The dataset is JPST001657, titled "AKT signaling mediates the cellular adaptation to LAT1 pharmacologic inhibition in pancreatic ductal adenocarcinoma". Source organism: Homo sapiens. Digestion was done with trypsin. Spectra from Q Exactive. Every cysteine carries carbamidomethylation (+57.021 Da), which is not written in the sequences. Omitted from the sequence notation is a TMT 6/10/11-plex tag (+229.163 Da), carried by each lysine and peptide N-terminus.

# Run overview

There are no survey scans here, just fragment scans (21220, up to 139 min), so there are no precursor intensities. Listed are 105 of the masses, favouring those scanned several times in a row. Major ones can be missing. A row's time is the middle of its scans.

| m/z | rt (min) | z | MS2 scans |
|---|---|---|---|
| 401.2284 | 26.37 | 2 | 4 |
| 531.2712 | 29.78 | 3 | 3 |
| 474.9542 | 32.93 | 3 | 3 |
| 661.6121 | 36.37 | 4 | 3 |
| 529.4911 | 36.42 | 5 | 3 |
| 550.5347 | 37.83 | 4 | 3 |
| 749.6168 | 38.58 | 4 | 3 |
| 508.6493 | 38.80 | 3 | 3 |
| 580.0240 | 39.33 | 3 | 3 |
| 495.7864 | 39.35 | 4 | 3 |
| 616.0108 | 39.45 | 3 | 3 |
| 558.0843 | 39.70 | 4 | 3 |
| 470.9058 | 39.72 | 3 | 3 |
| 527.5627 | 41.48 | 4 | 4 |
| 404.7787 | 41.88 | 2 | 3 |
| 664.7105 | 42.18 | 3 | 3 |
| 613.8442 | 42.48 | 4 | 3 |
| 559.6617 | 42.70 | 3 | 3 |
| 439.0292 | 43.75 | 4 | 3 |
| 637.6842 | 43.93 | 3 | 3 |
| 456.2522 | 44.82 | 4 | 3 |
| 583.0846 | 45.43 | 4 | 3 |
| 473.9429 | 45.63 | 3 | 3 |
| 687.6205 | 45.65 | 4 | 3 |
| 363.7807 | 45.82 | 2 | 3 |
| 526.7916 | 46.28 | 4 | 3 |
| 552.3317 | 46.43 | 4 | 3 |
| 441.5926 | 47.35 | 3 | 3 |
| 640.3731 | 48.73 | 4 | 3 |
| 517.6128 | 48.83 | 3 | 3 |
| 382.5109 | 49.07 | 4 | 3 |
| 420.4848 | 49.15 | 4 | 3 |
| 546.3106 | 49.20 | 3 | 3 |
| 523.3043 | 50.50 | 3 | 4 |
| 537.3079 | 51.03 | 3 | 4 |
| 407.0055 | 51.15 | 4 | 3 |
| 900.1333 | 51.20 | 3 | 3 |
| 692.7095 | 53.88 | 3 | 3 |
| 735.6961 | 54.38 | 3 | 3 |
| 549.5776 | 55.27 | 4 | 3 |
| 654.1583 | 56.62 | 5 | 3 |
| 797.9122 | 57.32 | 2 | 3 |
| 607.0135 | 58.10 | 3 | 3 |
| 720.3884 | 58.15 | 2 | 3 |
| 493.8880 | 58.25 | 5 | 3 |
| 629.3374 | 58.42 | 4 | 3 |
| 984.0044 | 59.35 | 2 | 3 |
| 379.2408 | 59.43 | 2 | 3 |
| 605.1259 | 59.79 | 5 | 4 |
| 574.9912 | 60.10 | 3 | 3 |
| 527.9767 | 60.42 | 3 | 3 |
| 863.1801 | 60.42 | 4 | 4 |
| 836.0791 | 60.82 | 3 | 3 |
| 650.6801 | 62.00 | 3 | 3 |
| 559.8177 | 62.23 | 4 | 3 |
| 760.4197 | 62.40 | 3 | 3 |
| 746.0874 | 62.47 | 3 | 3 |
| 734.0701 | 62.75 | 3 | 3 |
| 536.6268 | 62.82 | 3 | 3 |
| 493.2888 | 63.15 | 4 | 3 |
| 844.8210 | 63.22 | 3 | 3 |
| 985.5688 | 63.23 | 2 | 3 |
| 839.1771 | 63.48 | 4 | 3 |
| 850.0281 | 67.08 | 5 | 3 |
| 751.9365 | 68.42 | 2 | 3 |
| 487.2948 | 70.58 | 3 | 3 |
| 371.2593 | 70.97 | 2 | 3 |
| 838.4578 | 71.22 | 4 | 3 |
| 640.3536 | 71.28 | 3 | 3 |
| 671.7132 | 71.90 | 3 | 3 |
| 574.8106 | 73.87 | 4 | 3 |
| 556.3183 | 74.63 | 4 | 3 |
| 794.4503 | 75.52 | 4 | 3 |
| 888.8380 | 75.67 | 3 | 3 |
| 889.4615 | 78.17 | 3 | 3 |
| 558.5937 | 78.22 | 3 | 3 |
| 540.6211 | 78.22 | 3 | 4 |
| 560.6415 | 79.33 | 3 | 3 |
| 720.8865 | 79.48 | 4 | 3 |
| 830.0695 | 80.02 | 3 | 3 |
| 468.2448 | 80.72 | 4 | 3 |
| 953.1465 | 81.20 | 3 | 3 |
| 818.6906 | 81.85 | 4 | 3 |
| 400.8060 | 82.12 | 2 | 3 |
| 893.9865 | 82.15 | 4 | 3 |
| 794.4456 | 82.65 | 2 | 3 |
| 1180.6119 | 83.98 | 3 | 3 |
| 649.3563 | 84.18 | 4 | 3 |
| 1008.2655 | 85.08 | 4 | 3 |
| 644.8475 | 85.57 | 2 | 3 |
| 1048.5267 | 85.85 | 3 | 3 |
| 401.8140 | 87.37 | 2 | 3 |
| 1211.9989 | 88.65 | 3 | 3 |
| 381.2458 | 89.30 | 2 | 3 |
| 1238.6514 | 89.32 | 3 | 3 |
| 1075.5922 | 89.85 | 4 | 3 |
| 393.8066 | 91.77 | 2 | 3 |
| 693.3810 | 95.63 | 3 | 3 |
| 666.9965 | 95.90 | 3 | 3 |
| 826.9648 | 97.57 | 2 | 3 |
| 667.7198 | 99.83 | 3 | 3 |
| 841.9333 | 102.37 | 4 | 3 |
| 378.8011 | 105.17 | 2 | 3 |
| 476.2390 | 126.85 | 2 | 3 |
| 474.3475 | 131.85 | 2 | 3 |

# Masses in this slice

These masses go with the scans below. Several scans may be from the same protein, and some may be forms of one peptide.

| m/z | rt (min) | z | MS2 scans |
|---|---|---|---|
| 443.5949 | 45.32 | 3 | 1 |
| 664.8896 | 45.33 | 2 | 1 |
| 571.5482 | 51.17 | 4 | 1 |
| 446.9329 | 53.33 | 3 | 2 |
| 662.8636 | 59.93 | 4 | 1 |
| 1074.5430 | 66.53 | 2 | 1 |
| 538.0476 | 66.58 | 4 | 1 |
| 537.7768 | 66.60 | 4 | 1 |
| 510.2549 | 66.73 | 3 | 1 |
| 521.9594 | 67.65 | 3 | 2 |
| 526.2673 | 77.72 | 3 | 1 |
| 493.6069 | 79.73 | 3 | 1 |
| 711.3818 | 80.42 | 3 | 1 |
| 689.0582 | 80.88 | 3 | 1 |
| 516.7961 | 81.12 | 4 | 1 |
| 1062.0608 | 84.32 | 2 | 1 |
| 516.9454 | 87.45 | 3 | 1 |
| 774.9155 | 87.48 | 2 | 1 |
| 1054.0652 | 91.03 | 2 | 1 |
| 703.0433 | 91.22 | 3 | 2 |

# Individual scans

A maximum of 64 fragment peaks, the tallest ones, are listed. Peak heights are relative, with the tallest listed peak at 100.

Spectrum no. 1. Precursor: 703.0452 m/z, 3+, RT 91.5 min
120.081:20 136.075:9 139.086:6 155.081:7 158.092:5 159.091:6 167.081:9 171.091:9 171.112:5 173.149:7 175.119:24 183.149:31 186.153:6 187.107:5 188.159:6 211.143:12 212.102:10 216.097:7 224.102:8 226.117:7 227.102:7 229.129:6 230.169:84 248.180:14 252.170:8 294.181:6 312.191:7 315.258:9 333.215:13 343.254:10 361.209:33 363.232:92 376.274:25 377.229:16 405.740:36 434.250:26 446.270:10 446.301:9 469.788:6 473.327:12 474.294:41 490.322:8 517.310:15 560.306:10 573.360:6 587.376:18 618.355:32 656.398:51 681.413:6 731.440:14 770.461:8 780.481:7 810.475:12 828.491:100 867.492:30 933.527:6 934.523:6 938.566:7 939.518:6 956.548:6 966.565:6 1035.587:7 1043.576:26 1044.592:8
Interpreted peaks: {"y1 +R": 175.119, "y4 +SLA": 446.270, "y5 +A": 517.310, "y6 +T": 618.355, "y7 +L": 731.440, "y8 +P": 828.491, "y9 +Q": 956.548, "y10 +S": 1043.576, "b1 +M": 361.209, "b2 +L": 474.294, "b3 +L": 587.376, "y1-NH3": 158.092, "y2-NH3": 229.129, "y8-H2O²⁺": 405.740, "y9-NH3": 939.518, "b4-H3PO4": 656.398, "b6-H3PO4": 810.475, "b7-H3PO4": 867.492, "b8-H3PO4": 966.565, "a1": 333.215, "a2": 446.301, "int. PG": 155.081, "int. PL-CO": 183.149, "int. VS": 187.107, "int. PL": 211.143, "int. PGG": 212.102, "int. SQ": 216.097, "int. QP": 226.117, "int. PLT-H2O": 294.181, "int. PLT": 312.191, "intact tag": 230.169}
Match: MLLS(ph)PGGVSQPLTASLAR
Reliability: 0.99

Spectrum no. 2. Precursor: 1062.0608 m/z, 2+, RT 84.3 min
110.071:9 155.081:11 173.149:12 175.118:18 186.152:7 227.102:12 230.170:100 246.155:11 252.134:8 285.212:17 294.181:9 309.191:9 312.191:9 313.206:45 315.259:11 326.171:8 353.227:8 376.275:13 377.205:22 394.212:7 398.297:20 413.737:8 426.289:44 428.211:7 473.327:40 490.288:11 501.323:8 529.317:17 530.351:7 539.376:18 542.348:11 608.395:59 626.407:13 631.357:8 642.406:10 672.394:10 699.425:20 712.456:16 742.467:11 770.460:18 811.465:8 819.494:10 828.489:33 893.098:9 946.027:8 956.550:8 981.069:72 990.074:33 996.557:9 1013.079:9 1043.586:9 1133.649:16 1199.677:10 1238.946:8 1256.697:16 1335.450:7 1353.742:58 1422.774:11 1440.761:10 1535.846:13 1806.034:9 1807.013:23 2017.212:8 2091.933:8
Compared with scan 1, the neutral mass is about 15.99 Da heavier. Shared peaks include scan 1's y1, y8, y9 and y10. Moved by the same mass: that scan's b1 to 377.205, b2 to 490.288.
Interpreted peaks: {"y1 +R": 175.118, "y2 +A": 246.155, "y8": 828.489, "y9 +Q": 956.550, "y10 +S": 1043.586, "y12 +GV": 1199.677, "y13 +G": 1256.697, "y14 +P": 1353.742, "b1 +M(ox)": 377.205, "b2 +L": 490.288, "y8-NH3": 811.465, "y15-H3PO4": 1422.774, "y16-H3PO4": 1535.846, "b2-CH4SO": 426.289, "b3-CH4SO": 539.376, "b4-H3PO4": 672.394, "prec-H3PO4²⁺": 1013.079, "int. PLT-H2O": 294.181, "int. PLT": 312.191, "intact tag": 230.170}
Match: M(ox)LLS(ph)PGGVSQPLTASLAR
Reliability: 0.99

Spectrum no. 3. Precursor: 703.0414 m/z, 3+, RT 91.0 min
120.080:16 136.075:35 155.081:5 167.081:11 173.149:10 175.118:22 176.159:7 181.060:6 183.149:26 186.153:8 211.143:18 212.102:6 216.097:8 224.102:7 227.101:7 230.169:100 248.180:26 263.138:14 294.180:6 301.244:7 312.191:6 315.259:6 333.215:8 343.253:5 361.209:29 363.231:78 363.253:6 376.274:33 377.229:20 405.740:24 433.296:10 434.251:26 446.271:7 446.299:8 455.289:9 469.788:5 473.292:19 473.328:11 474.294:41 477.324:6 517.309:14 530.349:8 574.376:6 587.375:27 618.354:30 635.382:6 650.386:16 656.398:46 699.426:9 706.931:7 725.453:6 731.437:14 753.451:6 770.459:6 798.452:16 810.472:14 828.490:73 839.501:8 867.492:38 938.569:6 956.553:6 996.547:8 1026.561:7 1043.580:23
The same precursor as scan 1. Shared peaks include scan 1's y1, y4, y5, y6, y7, y8, y9 and y10.
Interpreted peaks: {"y1 +R": 175.118, "y4 +SLA": 446.271, "y5 +A": 517.309, "y6 +T": 618.354, "y7 +L": 731.437, "y8 +P": 828.490, "y9 +Q": 956.553, "y10 +S": 1043.580, "b1 +M": 361.209, "b2 +L": 474.294, "b3 +L": 587.375, "y8-H2O²⁺": 405.740, "y10-NH3": 1026.561, "b4-H3PO4": 656.398, "b5-H3PO4": 753.451, "b6-H3PO4": 810.472, "b7-H3PO4": 867.492, "a1": 333.215, "a2": 446.299, "int. PGG": 212.102, "int. PLT-H2O": 294.180, "int. PLT": 312.191, "intact tag": 230.169}
Match: MLLS(ph)PGGVSQPLTASLAR
Reliability: 0.99

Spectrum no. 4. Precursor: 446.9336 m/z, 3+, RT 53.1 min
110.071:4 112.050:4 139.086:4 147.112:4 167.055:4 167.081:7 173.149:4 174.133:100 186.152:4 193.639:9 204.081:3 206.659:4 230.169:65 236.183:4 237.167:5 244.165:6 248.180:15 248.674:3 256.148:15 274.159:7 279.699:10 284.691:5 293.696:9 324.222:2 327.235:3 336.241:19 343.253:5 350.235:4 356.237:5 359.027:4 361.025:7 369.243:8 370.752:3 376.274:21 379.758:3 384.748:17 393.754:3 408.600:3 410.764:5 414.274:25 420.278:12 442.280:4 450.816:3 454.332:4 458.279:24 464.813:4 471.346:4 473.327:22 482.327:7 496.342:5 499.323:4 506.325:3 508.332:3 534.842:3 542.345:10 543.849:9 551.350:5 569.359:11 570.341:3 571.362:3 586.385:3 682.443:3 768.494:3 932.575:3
Interpreted peaks: {"y1 +K": 376.274, "y2 +P": 473.327, "y2²⁺": 237.167, "b1 +L": 343.253, "b3 +RS": 586.385, "b3²⁺": 293.696, "b4²⁺ +L": 350.235, "y3-H3PO4": 542.345, "b2-NH3": 482.327, "b3-NH3": 569.359, "b3-H2O²⁺": 284.691, "b4-NH3": 682.443, "b5-H3PO4": 768.494, "b5-H3PO4²⁺": 384.748, "prec-H3PO4³⁺": 414.274, "intact tag": 230.169}
Match: LRSLS(ph)PK
Reliability: 0.50
Runners-up: RLSLS(ph)PK (prob. 0.10)

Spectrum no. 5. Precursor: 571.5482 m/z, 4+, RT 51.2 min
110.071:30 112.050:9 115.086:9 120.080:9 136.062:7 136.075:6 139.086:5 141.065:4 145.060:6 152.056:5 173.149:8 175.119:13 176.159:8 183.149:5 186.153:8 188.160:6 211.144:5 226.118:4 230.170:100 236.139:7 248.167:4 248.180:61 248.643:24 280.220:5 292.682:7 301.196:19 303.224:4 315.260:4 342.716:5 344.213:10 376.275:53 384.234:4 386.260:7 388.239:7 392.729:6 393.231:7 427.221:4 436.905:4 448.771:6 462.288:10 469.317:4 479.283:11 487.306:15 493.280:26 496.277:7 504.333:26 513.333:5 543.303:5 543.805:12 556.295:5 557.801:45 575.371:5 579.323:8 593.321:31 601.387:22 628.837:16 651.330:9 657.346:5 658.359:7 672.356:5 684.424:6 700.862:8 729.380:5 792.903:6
Interpreted peaks: -
Match: not identified

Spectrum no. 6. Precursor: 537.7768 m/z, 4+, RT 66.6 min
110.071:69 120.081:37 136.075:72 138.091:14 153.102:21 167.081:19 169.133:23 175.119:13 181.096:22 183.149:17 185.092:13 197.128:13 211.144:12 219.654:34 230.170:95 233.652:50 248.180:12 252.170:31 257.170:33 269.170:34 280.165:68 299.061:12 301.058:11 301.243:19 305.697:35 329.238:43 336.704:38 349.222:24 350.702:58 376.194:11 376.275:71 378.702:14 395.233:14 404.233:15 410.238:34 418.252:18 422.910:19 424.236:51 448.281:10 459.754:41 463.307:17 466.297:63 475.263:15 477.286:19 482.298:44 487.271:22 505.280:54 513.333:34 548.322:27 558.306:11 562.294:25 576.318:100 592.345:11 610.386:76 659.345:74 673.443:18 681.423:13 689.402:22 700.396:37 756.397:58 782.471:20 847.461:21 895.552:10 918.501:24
Interpreted peaks: {"y1 +R": 175.119, "y4 +GGS": 376.194, "y5 +V": 475.263, "y6 +S": 562.294, "y7 +P": 659.345, "y8 +P": 756.397, "y8²⁺": 378.702, "b1 +V": 329.238, "b2 +H": 466.297, "b2²⁺": 233.652, "b3²⁺ +A": 269.170, "b4 +Y": 700.396, "b4²⁺": 350.702, "b5 +F": 847.461, "b5²⁺": 424.236, "b6 +A": 918.501, "b6²⁺": 459.754, "b2-H2O": 448.281, "a1": 301.243, "int. PS-H2O": 167.081, "int. PV-CO": 169.133, "int. PS": 185.092, "int. PV": 197.128, "immonium H": 110.071, "immonium F": 120.081, "immonium Y": 136.075, "intact tag": 230.170}
Match: VHAYFAPVT(ph)PPPSVGGSR
Reliability: 0.99

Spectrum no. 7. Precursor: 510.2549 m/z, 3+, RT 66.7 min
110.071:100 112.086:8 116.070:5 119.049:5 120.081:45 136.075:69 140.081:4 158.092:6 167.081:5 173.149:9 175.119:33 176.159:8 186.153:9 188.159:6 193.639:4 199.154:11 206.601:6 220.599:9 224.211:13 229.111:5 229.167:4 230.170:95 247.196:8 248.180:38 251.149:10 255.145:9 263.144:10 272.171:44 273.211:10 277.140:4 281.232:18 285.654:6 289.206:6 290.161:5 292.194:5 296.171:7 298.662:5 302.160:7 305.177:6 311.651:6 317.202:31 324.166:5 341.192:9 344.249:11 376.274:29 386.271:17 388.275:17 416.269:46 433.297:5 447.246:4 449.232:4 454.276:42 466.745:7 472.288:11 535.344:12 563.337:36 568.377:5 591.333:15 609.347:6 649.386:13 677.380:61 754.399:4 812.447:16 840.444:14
Interpreted peaks: {"y1 +R": 175.119, "y2 +P": 272.171, "b1 +S": 317.202, "b2 +V": 416.269, "b3 +F": 563.337, "b4 +N": 677.380, "b5 +Y": 840.444, "y1-NH3": 158.092, "y2-NH3": 255.145, "y3-H3PO4": 341.192, "y4-H3PO4": 454.276, "y5-H3PO4": 591.333, "y5-H3PO4²⁺": 296.171, "y6-H3PO4": 754.399, "a1": 289.206, "a2": 388.275, "a3": 535.344, "a4": 649.386, "a5": 812.447, "int. HL": 251.149, "immonium H": 110.071, "immonium R-NH3": 112.086, "immonium F": 120.081, "immonium Y": 136.075, "intact tag": 230.170}
Match: SVFNYHLS(ph)PR
Reliability: 0.99

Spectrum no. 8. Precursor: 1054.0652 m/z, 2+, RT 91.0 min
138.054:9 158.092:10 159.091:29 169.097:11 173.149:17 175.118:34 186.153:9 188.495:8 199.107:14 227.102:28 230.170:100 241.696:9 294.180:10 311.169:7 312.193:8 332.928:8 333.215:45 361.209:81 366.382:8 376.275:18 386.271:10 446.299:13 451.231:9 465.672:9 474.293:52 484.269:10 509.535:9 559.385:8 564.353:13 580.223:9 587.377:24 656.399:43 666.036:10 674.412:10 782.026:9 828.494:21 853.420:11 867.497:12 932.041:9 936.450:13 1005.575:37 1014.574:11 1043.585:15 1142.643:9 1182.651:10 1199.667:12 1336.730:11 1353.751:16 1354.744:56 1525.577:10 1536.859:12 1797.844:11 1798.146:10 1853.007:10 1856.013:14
The same neutral mass as scan 1, at another charge and at about the same time. Recurring here: scan 1's b1, b2, b3, y1, y8 and y10.
Interpreted peaks: {"y1 +R": 175.118, "y8": 828.494, "y10 +SQ": 1043.585, "y11 +V": 1142.643, "y12 +G": 1199.667, "y14 +PG": 1353.751, "b1 +M": 361.209, "b2 +L": 474.293, "b3 +L": 587.377, "y1-NH3": 158.092, "y12-NH3": 1182.651, "y14-NH3": 1336.730, "b4-H3PO4": 656.399, "b7-H3PO4": 867.497, "a1": 333.215, "a2": 446.299, "a3": 559.385, "int. PLT-H2O": 294.180, "int. PGGV": 311.169, "int. PLT": 312.193, "intact tag": 230.170}
Match: MLLS(ph)PGGVSQPLTASLAR
Reliability: 0.99

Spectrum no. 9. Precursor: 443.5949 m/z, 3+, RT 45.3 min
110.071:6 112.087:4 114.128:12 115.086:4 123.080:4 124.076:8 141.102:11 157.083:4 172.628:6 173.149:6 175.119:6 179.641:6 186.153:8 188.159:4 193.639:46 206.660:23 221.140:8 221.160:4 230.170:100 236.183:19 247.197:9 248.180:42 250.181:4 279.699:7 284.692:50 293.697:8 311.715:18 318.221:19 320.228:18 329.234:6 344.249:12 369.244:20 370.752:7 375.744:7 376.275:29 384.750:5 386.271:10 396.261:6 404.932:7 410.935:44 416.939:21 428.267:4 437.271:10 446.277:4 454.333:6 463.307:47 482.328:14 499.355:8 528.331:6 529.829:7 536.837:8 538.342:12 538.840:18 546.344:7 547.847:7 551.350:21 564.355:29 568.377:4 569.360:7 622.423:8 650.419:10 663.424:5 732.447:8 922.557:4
Interpreted peaks: {"y1 +K": 376.275, "y2 +S": 463.307, "y3 +T": 564.355, "y4 +V": 663.424, "b1 +R": 386.271, "b1²⁺": 193.639, "b2 +I": 499.355, "b2²⁺": 250.181, "y2-NH3": 446.277, "y3-H2O": 546.344, "y5-H3PO4": 732.447, "b2-NH3": 482.328, "b3-H3PO4": 568.377, "b3-H3PO4²⁺": 284.692, "b5-H3PO4²⁺": 384.750, "b6-H3PO4²⁺": 428.267, "prec-H3PO4³⁺": 410.935, "immonium R-NH3": 112.087, "intact tag": 230.170}
Match: RIS(ph)VTSK
Reliability: 0.80
Runners-up: RLS(ph)VTSK (prob. 0.20)

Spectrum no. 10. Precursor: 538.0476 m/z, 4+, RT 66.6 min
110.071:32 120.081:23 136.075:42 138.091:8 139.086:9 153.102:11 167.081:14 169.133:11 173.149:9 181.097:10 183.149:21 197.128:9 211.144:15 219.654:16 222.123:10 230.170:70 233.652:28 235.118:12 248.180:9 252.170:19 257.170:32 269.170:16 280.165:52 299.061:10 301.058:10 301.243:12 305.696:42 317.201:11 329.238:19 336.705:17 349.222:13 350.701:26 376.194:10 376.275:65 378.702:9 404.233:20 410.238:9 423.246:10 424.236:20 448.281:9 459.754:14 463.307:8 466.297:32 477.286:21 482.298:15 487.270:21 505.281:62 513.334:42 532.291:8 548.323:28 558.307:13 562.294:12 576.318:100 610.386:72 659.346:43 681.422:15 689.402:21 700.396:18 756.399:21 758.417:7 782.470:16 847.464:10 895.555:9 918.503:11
Interpreted peaks: {"y1 +K": 376.275, "y2 +H": 513.334, "y2²⁺": 257.170, "y3 +P": 610.386, "y3²⁺": 305.696, "y4 +A": 681.422, "y5 +T": 782.470, "y6 +L": 895.555, "y6²⁺": 448.281, "b1 +S": 317.201, "b2 +S": 404.233, "b3 +T": 505.281, "b4 +A": 576.318, "b5 +I": 689.402, "b3-H2O": 487.270, "b4-H2O": 558.307, "b6-H2O": 758.417, "a3": 477.286, "a4": 548.323, "int. PL-CO": 183.149, "int. PL": 211.144, "int. PH": 235.118, "immonium H": 110.071, "intact tag": 230.170}
Match: SSTAISTS(ph)PLLTAPHK
Reliability: 0.70
Runners-up: SSTAIS(ph)TSPLLTAPHK (prob. 0.15); SSTAIST(ph)SPLLTAPHK (prob. 0.10)

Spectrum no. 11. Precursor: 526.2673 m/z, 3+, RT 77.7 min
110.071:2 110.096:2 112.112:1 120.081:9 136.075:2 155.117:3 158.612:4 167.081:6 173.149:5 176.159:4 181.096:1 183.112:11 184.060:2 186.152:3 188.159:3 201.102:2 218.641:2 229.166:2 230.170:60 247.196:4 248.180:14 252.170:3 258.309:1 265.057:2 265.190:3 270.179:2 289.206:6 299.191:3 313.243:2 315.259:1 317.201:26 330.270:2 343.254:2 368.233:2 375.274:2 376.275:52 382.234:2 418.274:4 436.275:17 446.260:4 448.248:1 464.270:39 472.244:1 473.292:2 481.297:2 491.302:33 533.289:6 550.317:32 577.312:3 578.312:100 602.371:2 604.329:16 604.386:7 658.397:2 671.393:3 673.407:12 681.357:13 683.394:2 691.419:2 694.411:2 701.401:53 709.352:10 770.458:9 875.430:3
Interpreted peaks: {"y1 +K": 376.275, "y2 +D": 491.302, "y3 +L": 604.386, "b1 +S": 317.201, "b2 +F": 464.270, "b3 +N": 578.312, "b4 +M": 709.352, "y2-H2O": 473.292, "y4-H3PO4": 673.407, "y5-H3PO4": 770.458, "b2-H2O": 446.260, "b6-H3PO4": 875.430, "a1": 289.206, "a2": 436.275, "a3": 550.317, "a4": 681.357, "int. PS(ph)": 265.057, "immonium F": 120.081, "intact tag": 230.170}
Match: SFNMPS(ph)LDK
Reliability: 0.99

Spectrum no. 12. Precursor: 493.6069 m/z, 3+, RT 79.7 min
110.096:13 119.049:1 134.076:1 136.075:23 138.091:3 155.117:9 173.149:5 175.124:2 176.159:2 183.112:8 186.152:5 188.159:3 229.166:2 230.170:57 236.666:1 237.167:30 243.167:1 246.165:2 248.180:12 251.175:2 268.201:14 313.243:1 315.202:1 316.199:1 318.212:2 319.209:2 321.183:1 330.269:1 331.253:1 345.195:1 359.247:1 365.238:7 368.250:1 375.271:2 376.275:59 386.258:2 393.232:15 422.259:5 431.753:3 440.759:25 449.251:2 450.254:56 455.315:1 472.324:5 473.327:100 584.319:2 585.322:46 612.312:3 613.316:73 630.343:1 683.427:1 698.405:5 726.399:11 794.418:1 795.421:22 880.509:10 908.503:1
Interpreted peaks: {"y1 +K": 376.275, "y2 +P": 473.327, "y2²⁺": 237.167, "b1 +Y": 393.232, "b2 +G": 450.254, "b3 +Y": 613.316, "b4 +L": 726.399, "y1-NH3": 359.247, "y2-H2O": 455.315, "b5-H3PO4": 795.421, "b6-H3PO4": 908.503, "a1": 365.238, "a2": 422.259, "a3": 585.322, "a4": 698.405, "immonium Y": 136.075, "intact tag": 230.170}
Match: YGYLS(ph)LPK
Reliability: 0.99

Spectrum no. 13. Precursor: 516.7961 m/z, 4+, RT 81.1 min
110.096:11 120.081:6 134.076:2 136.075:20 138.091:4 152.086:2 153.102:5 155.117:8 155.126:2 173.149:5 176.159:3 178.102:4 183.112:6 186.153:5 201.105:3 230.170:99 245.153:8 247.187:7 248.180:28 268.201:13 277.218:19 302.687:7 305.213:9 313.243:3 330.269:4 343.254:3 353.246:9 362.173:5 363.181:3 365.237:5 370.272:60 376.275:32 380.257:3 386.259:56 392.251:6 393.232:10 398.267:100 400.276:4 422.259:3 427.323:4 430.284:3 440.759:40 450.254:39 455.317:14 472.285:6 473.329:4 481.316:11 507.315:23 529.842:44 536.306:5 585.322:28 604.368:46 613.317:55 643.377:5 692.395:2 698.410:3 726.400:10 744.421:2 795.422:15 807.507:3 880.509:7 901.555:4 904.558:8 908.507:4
Compared with scan 12, this peptide measures about 585.36 Da heavier. Recurring here: scan 12's b1, b2, b3, b4 and y1. Shifted by that mass, divided by the ion's charge: scan 12's y2²⁺ to 529.842 (y5²⁺ here).
Interpreted peaks: {"y1 +K": 376.275, "y2 +M": 507.315, "y3 +P": 604.368, "y3²⁺": 302.687, "y4²⁺ +K": 481.316, "y5²⁺ +P": 529.842, "b1 +Y": 393.232, "b2 +G": 450.254, "b3 +Y": 613.317, "b4 +L": 726.400, "b5-H3PO4": 795.422, "b6-H3PO4": 908.507, "a1": 365.237, "a2": 422.259, "a3": 585.322, "a4": 698.410, "immonium Y": 136.075, "intact tag": 230.170}
Match: YGYLS(ph)LPKPMK
Reliability: 0.99

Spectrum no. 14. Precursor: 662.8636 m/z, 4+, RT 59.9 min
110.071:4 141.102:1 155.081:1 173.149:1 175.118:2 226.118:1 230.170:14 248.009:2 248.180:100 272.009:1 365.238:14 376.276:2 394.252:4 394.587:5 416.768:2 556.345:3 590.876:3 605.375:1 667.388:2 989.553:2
Interpreted peaks: {"y1 +R": 175.118, "y7": 667.388, "y11": 989.553, "b4²⁺": 416.768, "b7-H3PO4²⁺": 556.345, "intact tag": 230.170}
Match: KTSGPLS(ph)PPTGPPGPAPAGPAVR picked at isotope +1
Reliability: 0.55

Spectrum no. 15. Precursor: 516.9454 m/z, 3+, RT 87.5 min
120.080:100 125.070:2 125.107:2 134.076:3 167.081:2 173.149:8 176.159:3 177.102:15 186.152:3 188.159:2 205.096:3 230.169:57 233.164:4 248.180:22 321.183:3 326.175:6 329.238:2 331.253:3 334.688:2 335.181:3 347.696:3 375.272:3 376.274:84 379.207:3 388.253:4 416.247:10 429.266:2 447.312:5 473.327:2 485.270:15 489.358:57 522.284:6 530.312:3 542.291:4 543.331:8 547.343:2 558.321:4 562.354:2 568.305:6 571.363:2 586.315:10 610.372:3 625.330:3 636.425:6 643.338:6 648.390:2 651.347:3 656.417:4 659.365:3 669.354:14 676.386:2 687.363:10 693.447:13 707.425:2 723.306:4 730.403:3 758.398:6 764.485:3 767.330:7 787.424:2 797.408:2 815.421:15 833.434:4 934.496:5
Interpreted peaks: {"y1 +K": 376.274, "y2 +L": 489.358, "y3 +F": 636.425, "y4 +G": 693.447, "y5 +A": 764.485, "b1 +W": 416.247, "b2-H3PO4": 485.270, "b3-H3PO4": 586.315, "b4-H3PO4": 687.363, "b4-H2O": 767.330, "b5-H3PO4": 758.398, "b6-H3PO4": 815.421, "a1": 388.253, "int. GF-CO": 177.102, "int. GF": 205.096, "immonium F": 120.080, "intact tag": 230.169}
Match: WS(ph)TTAGFLK
Reliability: 0.90
Runners-up: WST(ph)TAGFLK (prob. 0.05)

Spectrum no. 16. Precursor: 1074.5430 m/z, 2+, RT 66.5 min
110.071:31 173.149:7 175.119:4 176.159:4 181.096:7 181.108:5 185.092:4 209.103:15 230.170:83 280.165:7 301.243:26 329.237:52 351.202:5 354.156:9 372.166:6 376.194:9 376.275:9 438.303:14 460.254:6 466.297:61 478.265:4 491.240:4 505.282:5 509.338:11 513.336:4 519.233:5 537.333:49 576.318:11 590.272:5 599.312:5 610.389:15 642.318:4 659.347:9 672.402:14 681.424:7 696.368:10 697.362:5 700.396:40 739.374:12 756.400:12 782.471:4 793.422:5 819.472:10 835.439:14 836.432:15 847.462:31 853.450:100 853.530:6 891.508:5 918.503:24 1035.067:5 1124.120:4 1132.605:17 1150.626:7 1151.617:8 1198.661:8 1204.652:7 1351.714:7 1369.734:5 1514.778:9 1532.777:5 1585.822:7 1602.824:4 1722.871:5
Same neutral mass as scan 6, in a different charge state and at about the same time. The peaks in common include scan 6's b2, b4, b5, b6, y1, y4, y7 and y8.
Interpreted peaks: {"y1 +R": 175.119, "y4 +GGS": 376.194, "y7 +PSV": 659.347, "y8 +P": 756.400, "y9 +P": 853.450, "b1 +V": 329.237, "b2 +H": 466.297, "b3 +A": 537.333, "b4 +Y": 700.396, "b5 +F": 847.462, "b6 +A": 918.503, "y7-NH3": 642.318, "y8-NH3": 739.374, "y9-H2O": 835.439, "y9-NH3": 836.432, "y12-H3PO4": 1132.605, "a1": 301.243, "a2": 438.303, "a3": 509.338, "a4": 672.402, "a5": 819.472, "int. HA-CO": 181.108, "int. PS": 185.092, "int. HA": 209.103, "int. HAY": 372.166, "int. PPPSV": 478.265, "int. HAYF": 519.233, "immonium H": 110.071, "intact tag": 230.170}
Match: VHAYFAPVT(ph)PPPSVGGSR
Reliability: 0.99

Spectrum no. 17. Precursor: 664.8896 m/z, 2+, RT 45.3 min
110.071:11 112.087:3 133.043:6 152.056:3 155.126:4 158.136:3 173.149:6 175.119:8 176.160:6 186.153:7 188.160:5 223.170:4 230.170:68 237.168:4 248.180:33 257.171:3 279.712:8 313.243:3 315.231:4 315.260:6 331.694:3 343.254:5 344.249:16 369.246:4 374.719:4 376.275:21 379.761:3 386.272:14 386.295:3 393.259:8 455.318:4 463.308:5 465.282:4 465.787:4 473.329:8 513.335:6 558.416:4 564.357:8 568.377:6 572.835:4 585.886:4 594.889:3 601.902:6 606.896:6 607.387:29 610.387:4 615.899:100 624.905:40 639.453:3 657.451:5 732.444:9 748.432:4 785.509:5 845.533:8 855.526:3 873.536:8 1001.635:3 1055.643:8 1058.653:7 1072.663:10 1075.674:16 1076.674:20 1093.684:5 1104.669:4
Interpreted peaks: {"y1 +K": 376.275, "y2 +S": 463.308, "y3 +T": 564.357, "b1 +R": 386.272, "y5-H3PO4": 732.444, "y6-H3PO4": 845.533, "b3-H3PO4": 568.377, "b6-H3PO4": 855.526, "prec-H3PO4²⁺": 615.899, "immonium R-NH3": 112.087, "intact tag": 230.170}
Match: RIS(ph)VTSK
Reliability: 0.80
Runners-up: RLS(ph)VTSK (prob. 0.20)

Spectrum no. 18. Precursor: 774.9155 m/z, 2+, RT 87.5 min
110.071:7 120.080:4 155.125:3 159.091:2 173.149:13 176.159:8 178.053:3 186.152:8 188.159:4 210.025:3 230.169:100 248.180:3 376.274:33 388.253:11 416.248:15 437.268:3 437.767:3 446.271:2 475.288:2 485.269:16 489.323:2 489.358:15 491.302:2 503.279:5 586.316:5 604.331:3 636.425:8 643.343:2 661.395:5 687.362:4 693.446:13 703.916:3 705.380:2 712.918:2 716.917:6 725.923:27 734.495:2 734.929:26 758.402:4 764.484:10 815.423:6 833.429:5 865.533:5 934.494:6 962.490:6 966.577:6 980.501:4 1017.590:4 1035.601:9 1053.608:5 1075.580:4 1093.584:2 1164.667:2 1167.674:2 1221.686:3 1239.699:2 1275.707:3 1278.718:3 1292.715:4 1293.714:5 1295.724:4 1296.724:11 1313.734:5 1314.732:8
The same neutral mass as scan 15, in a different charge state and at about the same time. Shared peaks include scan 15's b1, y1, y2, y3, y4 and y5.
Interpreted peaks: {"y1 +K": 376.274, "y2 +L": 489.358, "y3 +F": 636.425, "y4 +G": 693.446, "y5 +A": 764.484, "y6 +T": 865.533, "y7 +T": 966.577, "b1 +W": 416.248, "y8-H3PO4": 1035.601, "b2-H3PO4": 485.269, "b3-H3PO4": 586.316, "b4-H3PO4": 687.362, "b5-H3PO4": 758.402, "b6-H3PO4": 815.423, "b7-H3PO4": 962.490, "b8-H3PO4": 1075.580, "a1": 388.253, "prec-H3PO4²⁺": 725.923, "immonium F": 120.080, "immonium W": 159.091, "intact tag": 230.169}
Match: WS(ph)TTAGFLK
Reliability: 0.60
Runners-up: WST(ph)TAGFLK (prob. 0.25); WSTT(ph)AGFLK (prob. 0.10)

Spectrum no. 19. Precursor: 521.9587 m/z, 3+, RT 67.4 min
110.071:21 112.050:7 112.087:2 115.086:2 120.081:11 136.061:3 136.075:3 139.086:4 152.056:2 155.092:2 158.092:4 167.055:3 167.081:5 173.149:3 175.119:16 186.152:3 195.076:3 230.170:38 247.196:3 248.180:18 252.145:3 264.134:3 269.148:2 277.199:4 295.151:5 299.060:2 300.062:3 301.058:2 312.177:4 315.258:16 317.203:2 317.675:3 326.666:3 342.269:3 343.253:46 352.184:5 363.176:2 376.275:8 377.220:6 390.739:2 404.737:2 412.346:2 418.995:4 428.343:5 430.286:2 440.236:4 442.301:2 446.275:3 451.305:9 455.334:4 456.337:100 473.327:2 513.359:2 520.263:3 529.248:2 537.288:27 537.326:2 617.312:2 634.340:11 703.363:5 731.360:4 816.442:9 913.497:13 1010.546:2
Interpreted peaks: {"y1 +R": 175.119, "y2 +H": 312.177, "y3 +Q": 440.236, "y4 +P": 537.288, "y4²⁺": 269.148, "y5 +P": 634.340, "y5²⁺": 317.675, "b1 +I": 343.253, "b2 +L": 456.337, "y1-NH3": 158.092, "y2-NH3": 295.151, "y4-NH3": 520.263, "y5-NH3": 617.312, "y6-H3PO4": 703.363, "y6-H3PO4²⁺": 352.184, "y7-H3PO4": 816.442, "y8-H3PO4": 913.497, "y9-H3PO4": 1010.546, "a1": 315.258, "a2": 428.343, "int. PQH": 363.176, "immonium H": 110.071, "immonium R-NH3": 112.087, "intact tag": 230.170}
Match: ILPPLS(ph)PPQHR
Reliability: 0.99

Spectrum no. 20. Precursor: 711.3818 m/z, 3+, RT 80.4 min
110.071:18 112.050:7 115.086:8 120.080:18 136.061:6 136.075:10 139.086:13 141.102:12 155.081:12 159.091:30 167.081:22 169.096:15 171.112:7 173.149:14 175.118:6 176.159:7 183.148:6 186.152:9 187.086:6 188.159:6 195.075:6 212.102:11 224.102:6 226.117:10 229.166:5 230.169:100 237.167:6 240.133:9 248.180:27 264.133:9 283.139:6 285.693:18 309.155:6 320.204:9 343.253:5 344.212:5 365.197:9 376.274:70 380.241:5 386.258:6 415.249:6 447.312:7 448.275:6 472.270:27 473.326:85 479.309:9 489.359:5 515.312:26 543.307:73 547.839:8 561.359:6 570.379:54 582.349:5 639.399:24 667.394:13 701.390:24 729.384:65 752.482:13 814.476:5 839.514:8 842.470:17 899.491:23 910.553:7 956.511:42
Interpreted peaks: {"y1 +K": 376.274, "y2 +P": 473.326, "y2²⁺": 237.167, "y3 +P": 570.379, "y3²⁺": 285.693, "b2 +GG": 344.212, "b3 +A": 415.249, "b4 +G": 472.270, "b5 +A": 543.307, "b6 +W": 729.384, "b7 +L": 842.470, "b8 +G": 899.491, "b9 +G": 956.511, "y4-H3PO4": 639.399, "y4-H3PO4²⁺": 320.204, "y5-H3PO4": 752.482, "y6-H3PO4": 839.514, "y7-H3PO4": 910.553, "a5": 515.312, "a6": 701.390, "a7": 814.476, "int. PA-CO": 141.102, "int. GP": 155.081, "int. PA": 169.096, "int. LG": 171.112, "int. GGP": 212.102, "int. GPA": 226.117, "int. PAA": 240.133, "int. GGPA": 283.139, "immonium W": 159.091, "intact tag": 230.169}
Match: GGAGAWLGGPAASLS(ph)PPK
Reliability: 0.99

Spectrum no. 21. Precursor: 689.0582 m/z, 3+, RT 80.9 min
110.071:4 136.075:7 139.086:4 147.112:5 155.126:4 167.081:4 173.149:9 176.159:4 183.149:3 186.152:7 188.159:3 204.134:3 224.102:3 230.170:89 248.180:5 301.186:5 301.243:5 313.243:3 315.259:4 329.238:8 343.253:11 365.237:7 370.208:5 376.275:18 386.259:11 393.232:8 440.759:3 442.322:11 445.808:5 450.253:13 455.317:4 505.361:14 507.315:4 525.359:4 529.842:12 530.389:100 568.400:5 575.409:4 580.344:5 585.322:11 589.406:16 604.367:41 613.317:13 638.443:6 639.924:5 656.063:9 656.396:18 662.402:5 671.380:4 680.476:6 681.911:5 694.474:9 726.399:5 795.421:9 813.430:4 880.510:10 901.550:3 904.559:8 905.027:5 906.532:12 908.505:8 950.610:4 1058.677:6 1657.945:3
Interpreted peaks: {"y1 +K": 376.275, "y2 +M": 507.315, "y3 +P": 604.367, "y5 +PK": 1058.677, "y5²⁺": 529.842, "b1 +Y": 393.232, "b2 +G": 450.253, "b3 +Y": 613.317, "b4 +L": 726.399, "b5-H3PO4": 795.421, "b6-H3PO4": 908.505, "b8-H3PO4²⁺": 681.911, "a1": 365.237, "a3": 585.322, "prec-H3PO4³⁺": 656.063, "int. LPK": 568.400, "immonium Y": 136.075, "intact tag": 230.170, "prec-H3PO4³⁺ isotope": 656.396}
Match: YGYLS(ph)LPKPMK picked at isotope +1
Reliability: 0.99

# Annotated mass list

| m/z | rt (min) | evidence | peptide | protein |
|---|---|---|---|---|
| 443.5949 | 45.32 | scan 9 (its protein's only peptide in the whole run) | RIS(ph)VTSK (I or L uncertain) | TAB3 (or a close relative) (rests on one peptide) |
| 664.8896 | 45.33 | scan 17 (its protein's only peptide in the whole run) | RIS(ph)VTSK (I or L uncertain) | TAB3 (or a close relative) (rests on one peptide) |
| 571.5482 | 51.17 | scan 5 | unassigned | - |
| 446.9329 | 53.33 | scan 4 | LRSLS(ph)PK (uncertain) | - |
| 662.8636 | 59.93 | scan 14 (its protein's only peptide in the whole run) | KTSGPLS(ph)PPTGPPGPAPAGPAVR picked at isotope +1 (uncertain) | TSC2, if the peptide is right (rests on one peptide) |
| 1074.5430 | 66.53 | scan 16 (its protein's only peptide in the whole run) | VHAYFAPVT(ph)PPPSVGGSR | FBXL20 (rests on one peptide) |
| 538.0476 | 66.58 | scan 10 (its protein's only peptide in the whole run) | SSTAISTS(ph)PLLTAPHK (site uncertain) | CREB3L1 (rests on one peptide) |
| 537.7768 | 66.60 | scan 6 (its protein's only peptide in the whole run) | VHAYFAPVT(ph)PPPSVGGSR | FBXL20 (rests on one peptide) |
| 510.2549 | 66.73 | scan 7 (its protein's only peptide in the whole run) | SVFNYHLS(ph)PR | ETV3 (rests on one peptide) |
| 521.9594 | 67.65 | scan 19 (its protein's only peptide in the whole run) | ILPPLS(ph)PPQHR | ALMS1 (rests on one peptide) |
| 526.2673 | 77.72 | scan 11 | SFNMPS(ph)LDK | MIA2 (or a close relative) |
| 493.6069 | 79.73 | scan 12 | YGYLS(ph)LPK | CTNNAL1 |
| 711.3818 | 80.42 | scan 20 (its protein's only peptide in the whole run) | GGAGAWLGGPAASLS(ph)PPK | SNAPC4 (rests on one peptide) |
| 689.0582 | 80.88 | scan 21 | YGYLS(ph)LPKPMK picked at isotope +1 | CTNNAL1 |
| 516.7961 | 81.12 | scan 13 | YGYLS(ph)LPKPMK | CTNNAL1 |
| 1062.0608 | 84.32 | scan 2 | M(ox)LLS(ph)PGGVSQPLTASLAR | CCDC137 |
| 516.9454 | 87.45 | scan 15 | WS(ph)TTAGFLK (site uncertain) | PARD3 |
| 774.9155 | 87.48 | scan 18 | WS(ph)TTAGFLK (site uncertain) | PARD3 |
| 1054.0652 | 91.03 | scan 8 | MLLS(ph)PGGVSQPLTASLAR | CCDC137 |
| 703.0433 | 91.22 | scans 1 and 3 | MLLS(ph)PGGVSQPLTASLAR | CCDC137 |

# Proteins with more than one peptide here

- Scans 12, 13 and 21: 2 peptides of Alpha-catulin (CTNNAL1, Q9UBT7). These scans cover residues 534-544 of its 734 residues.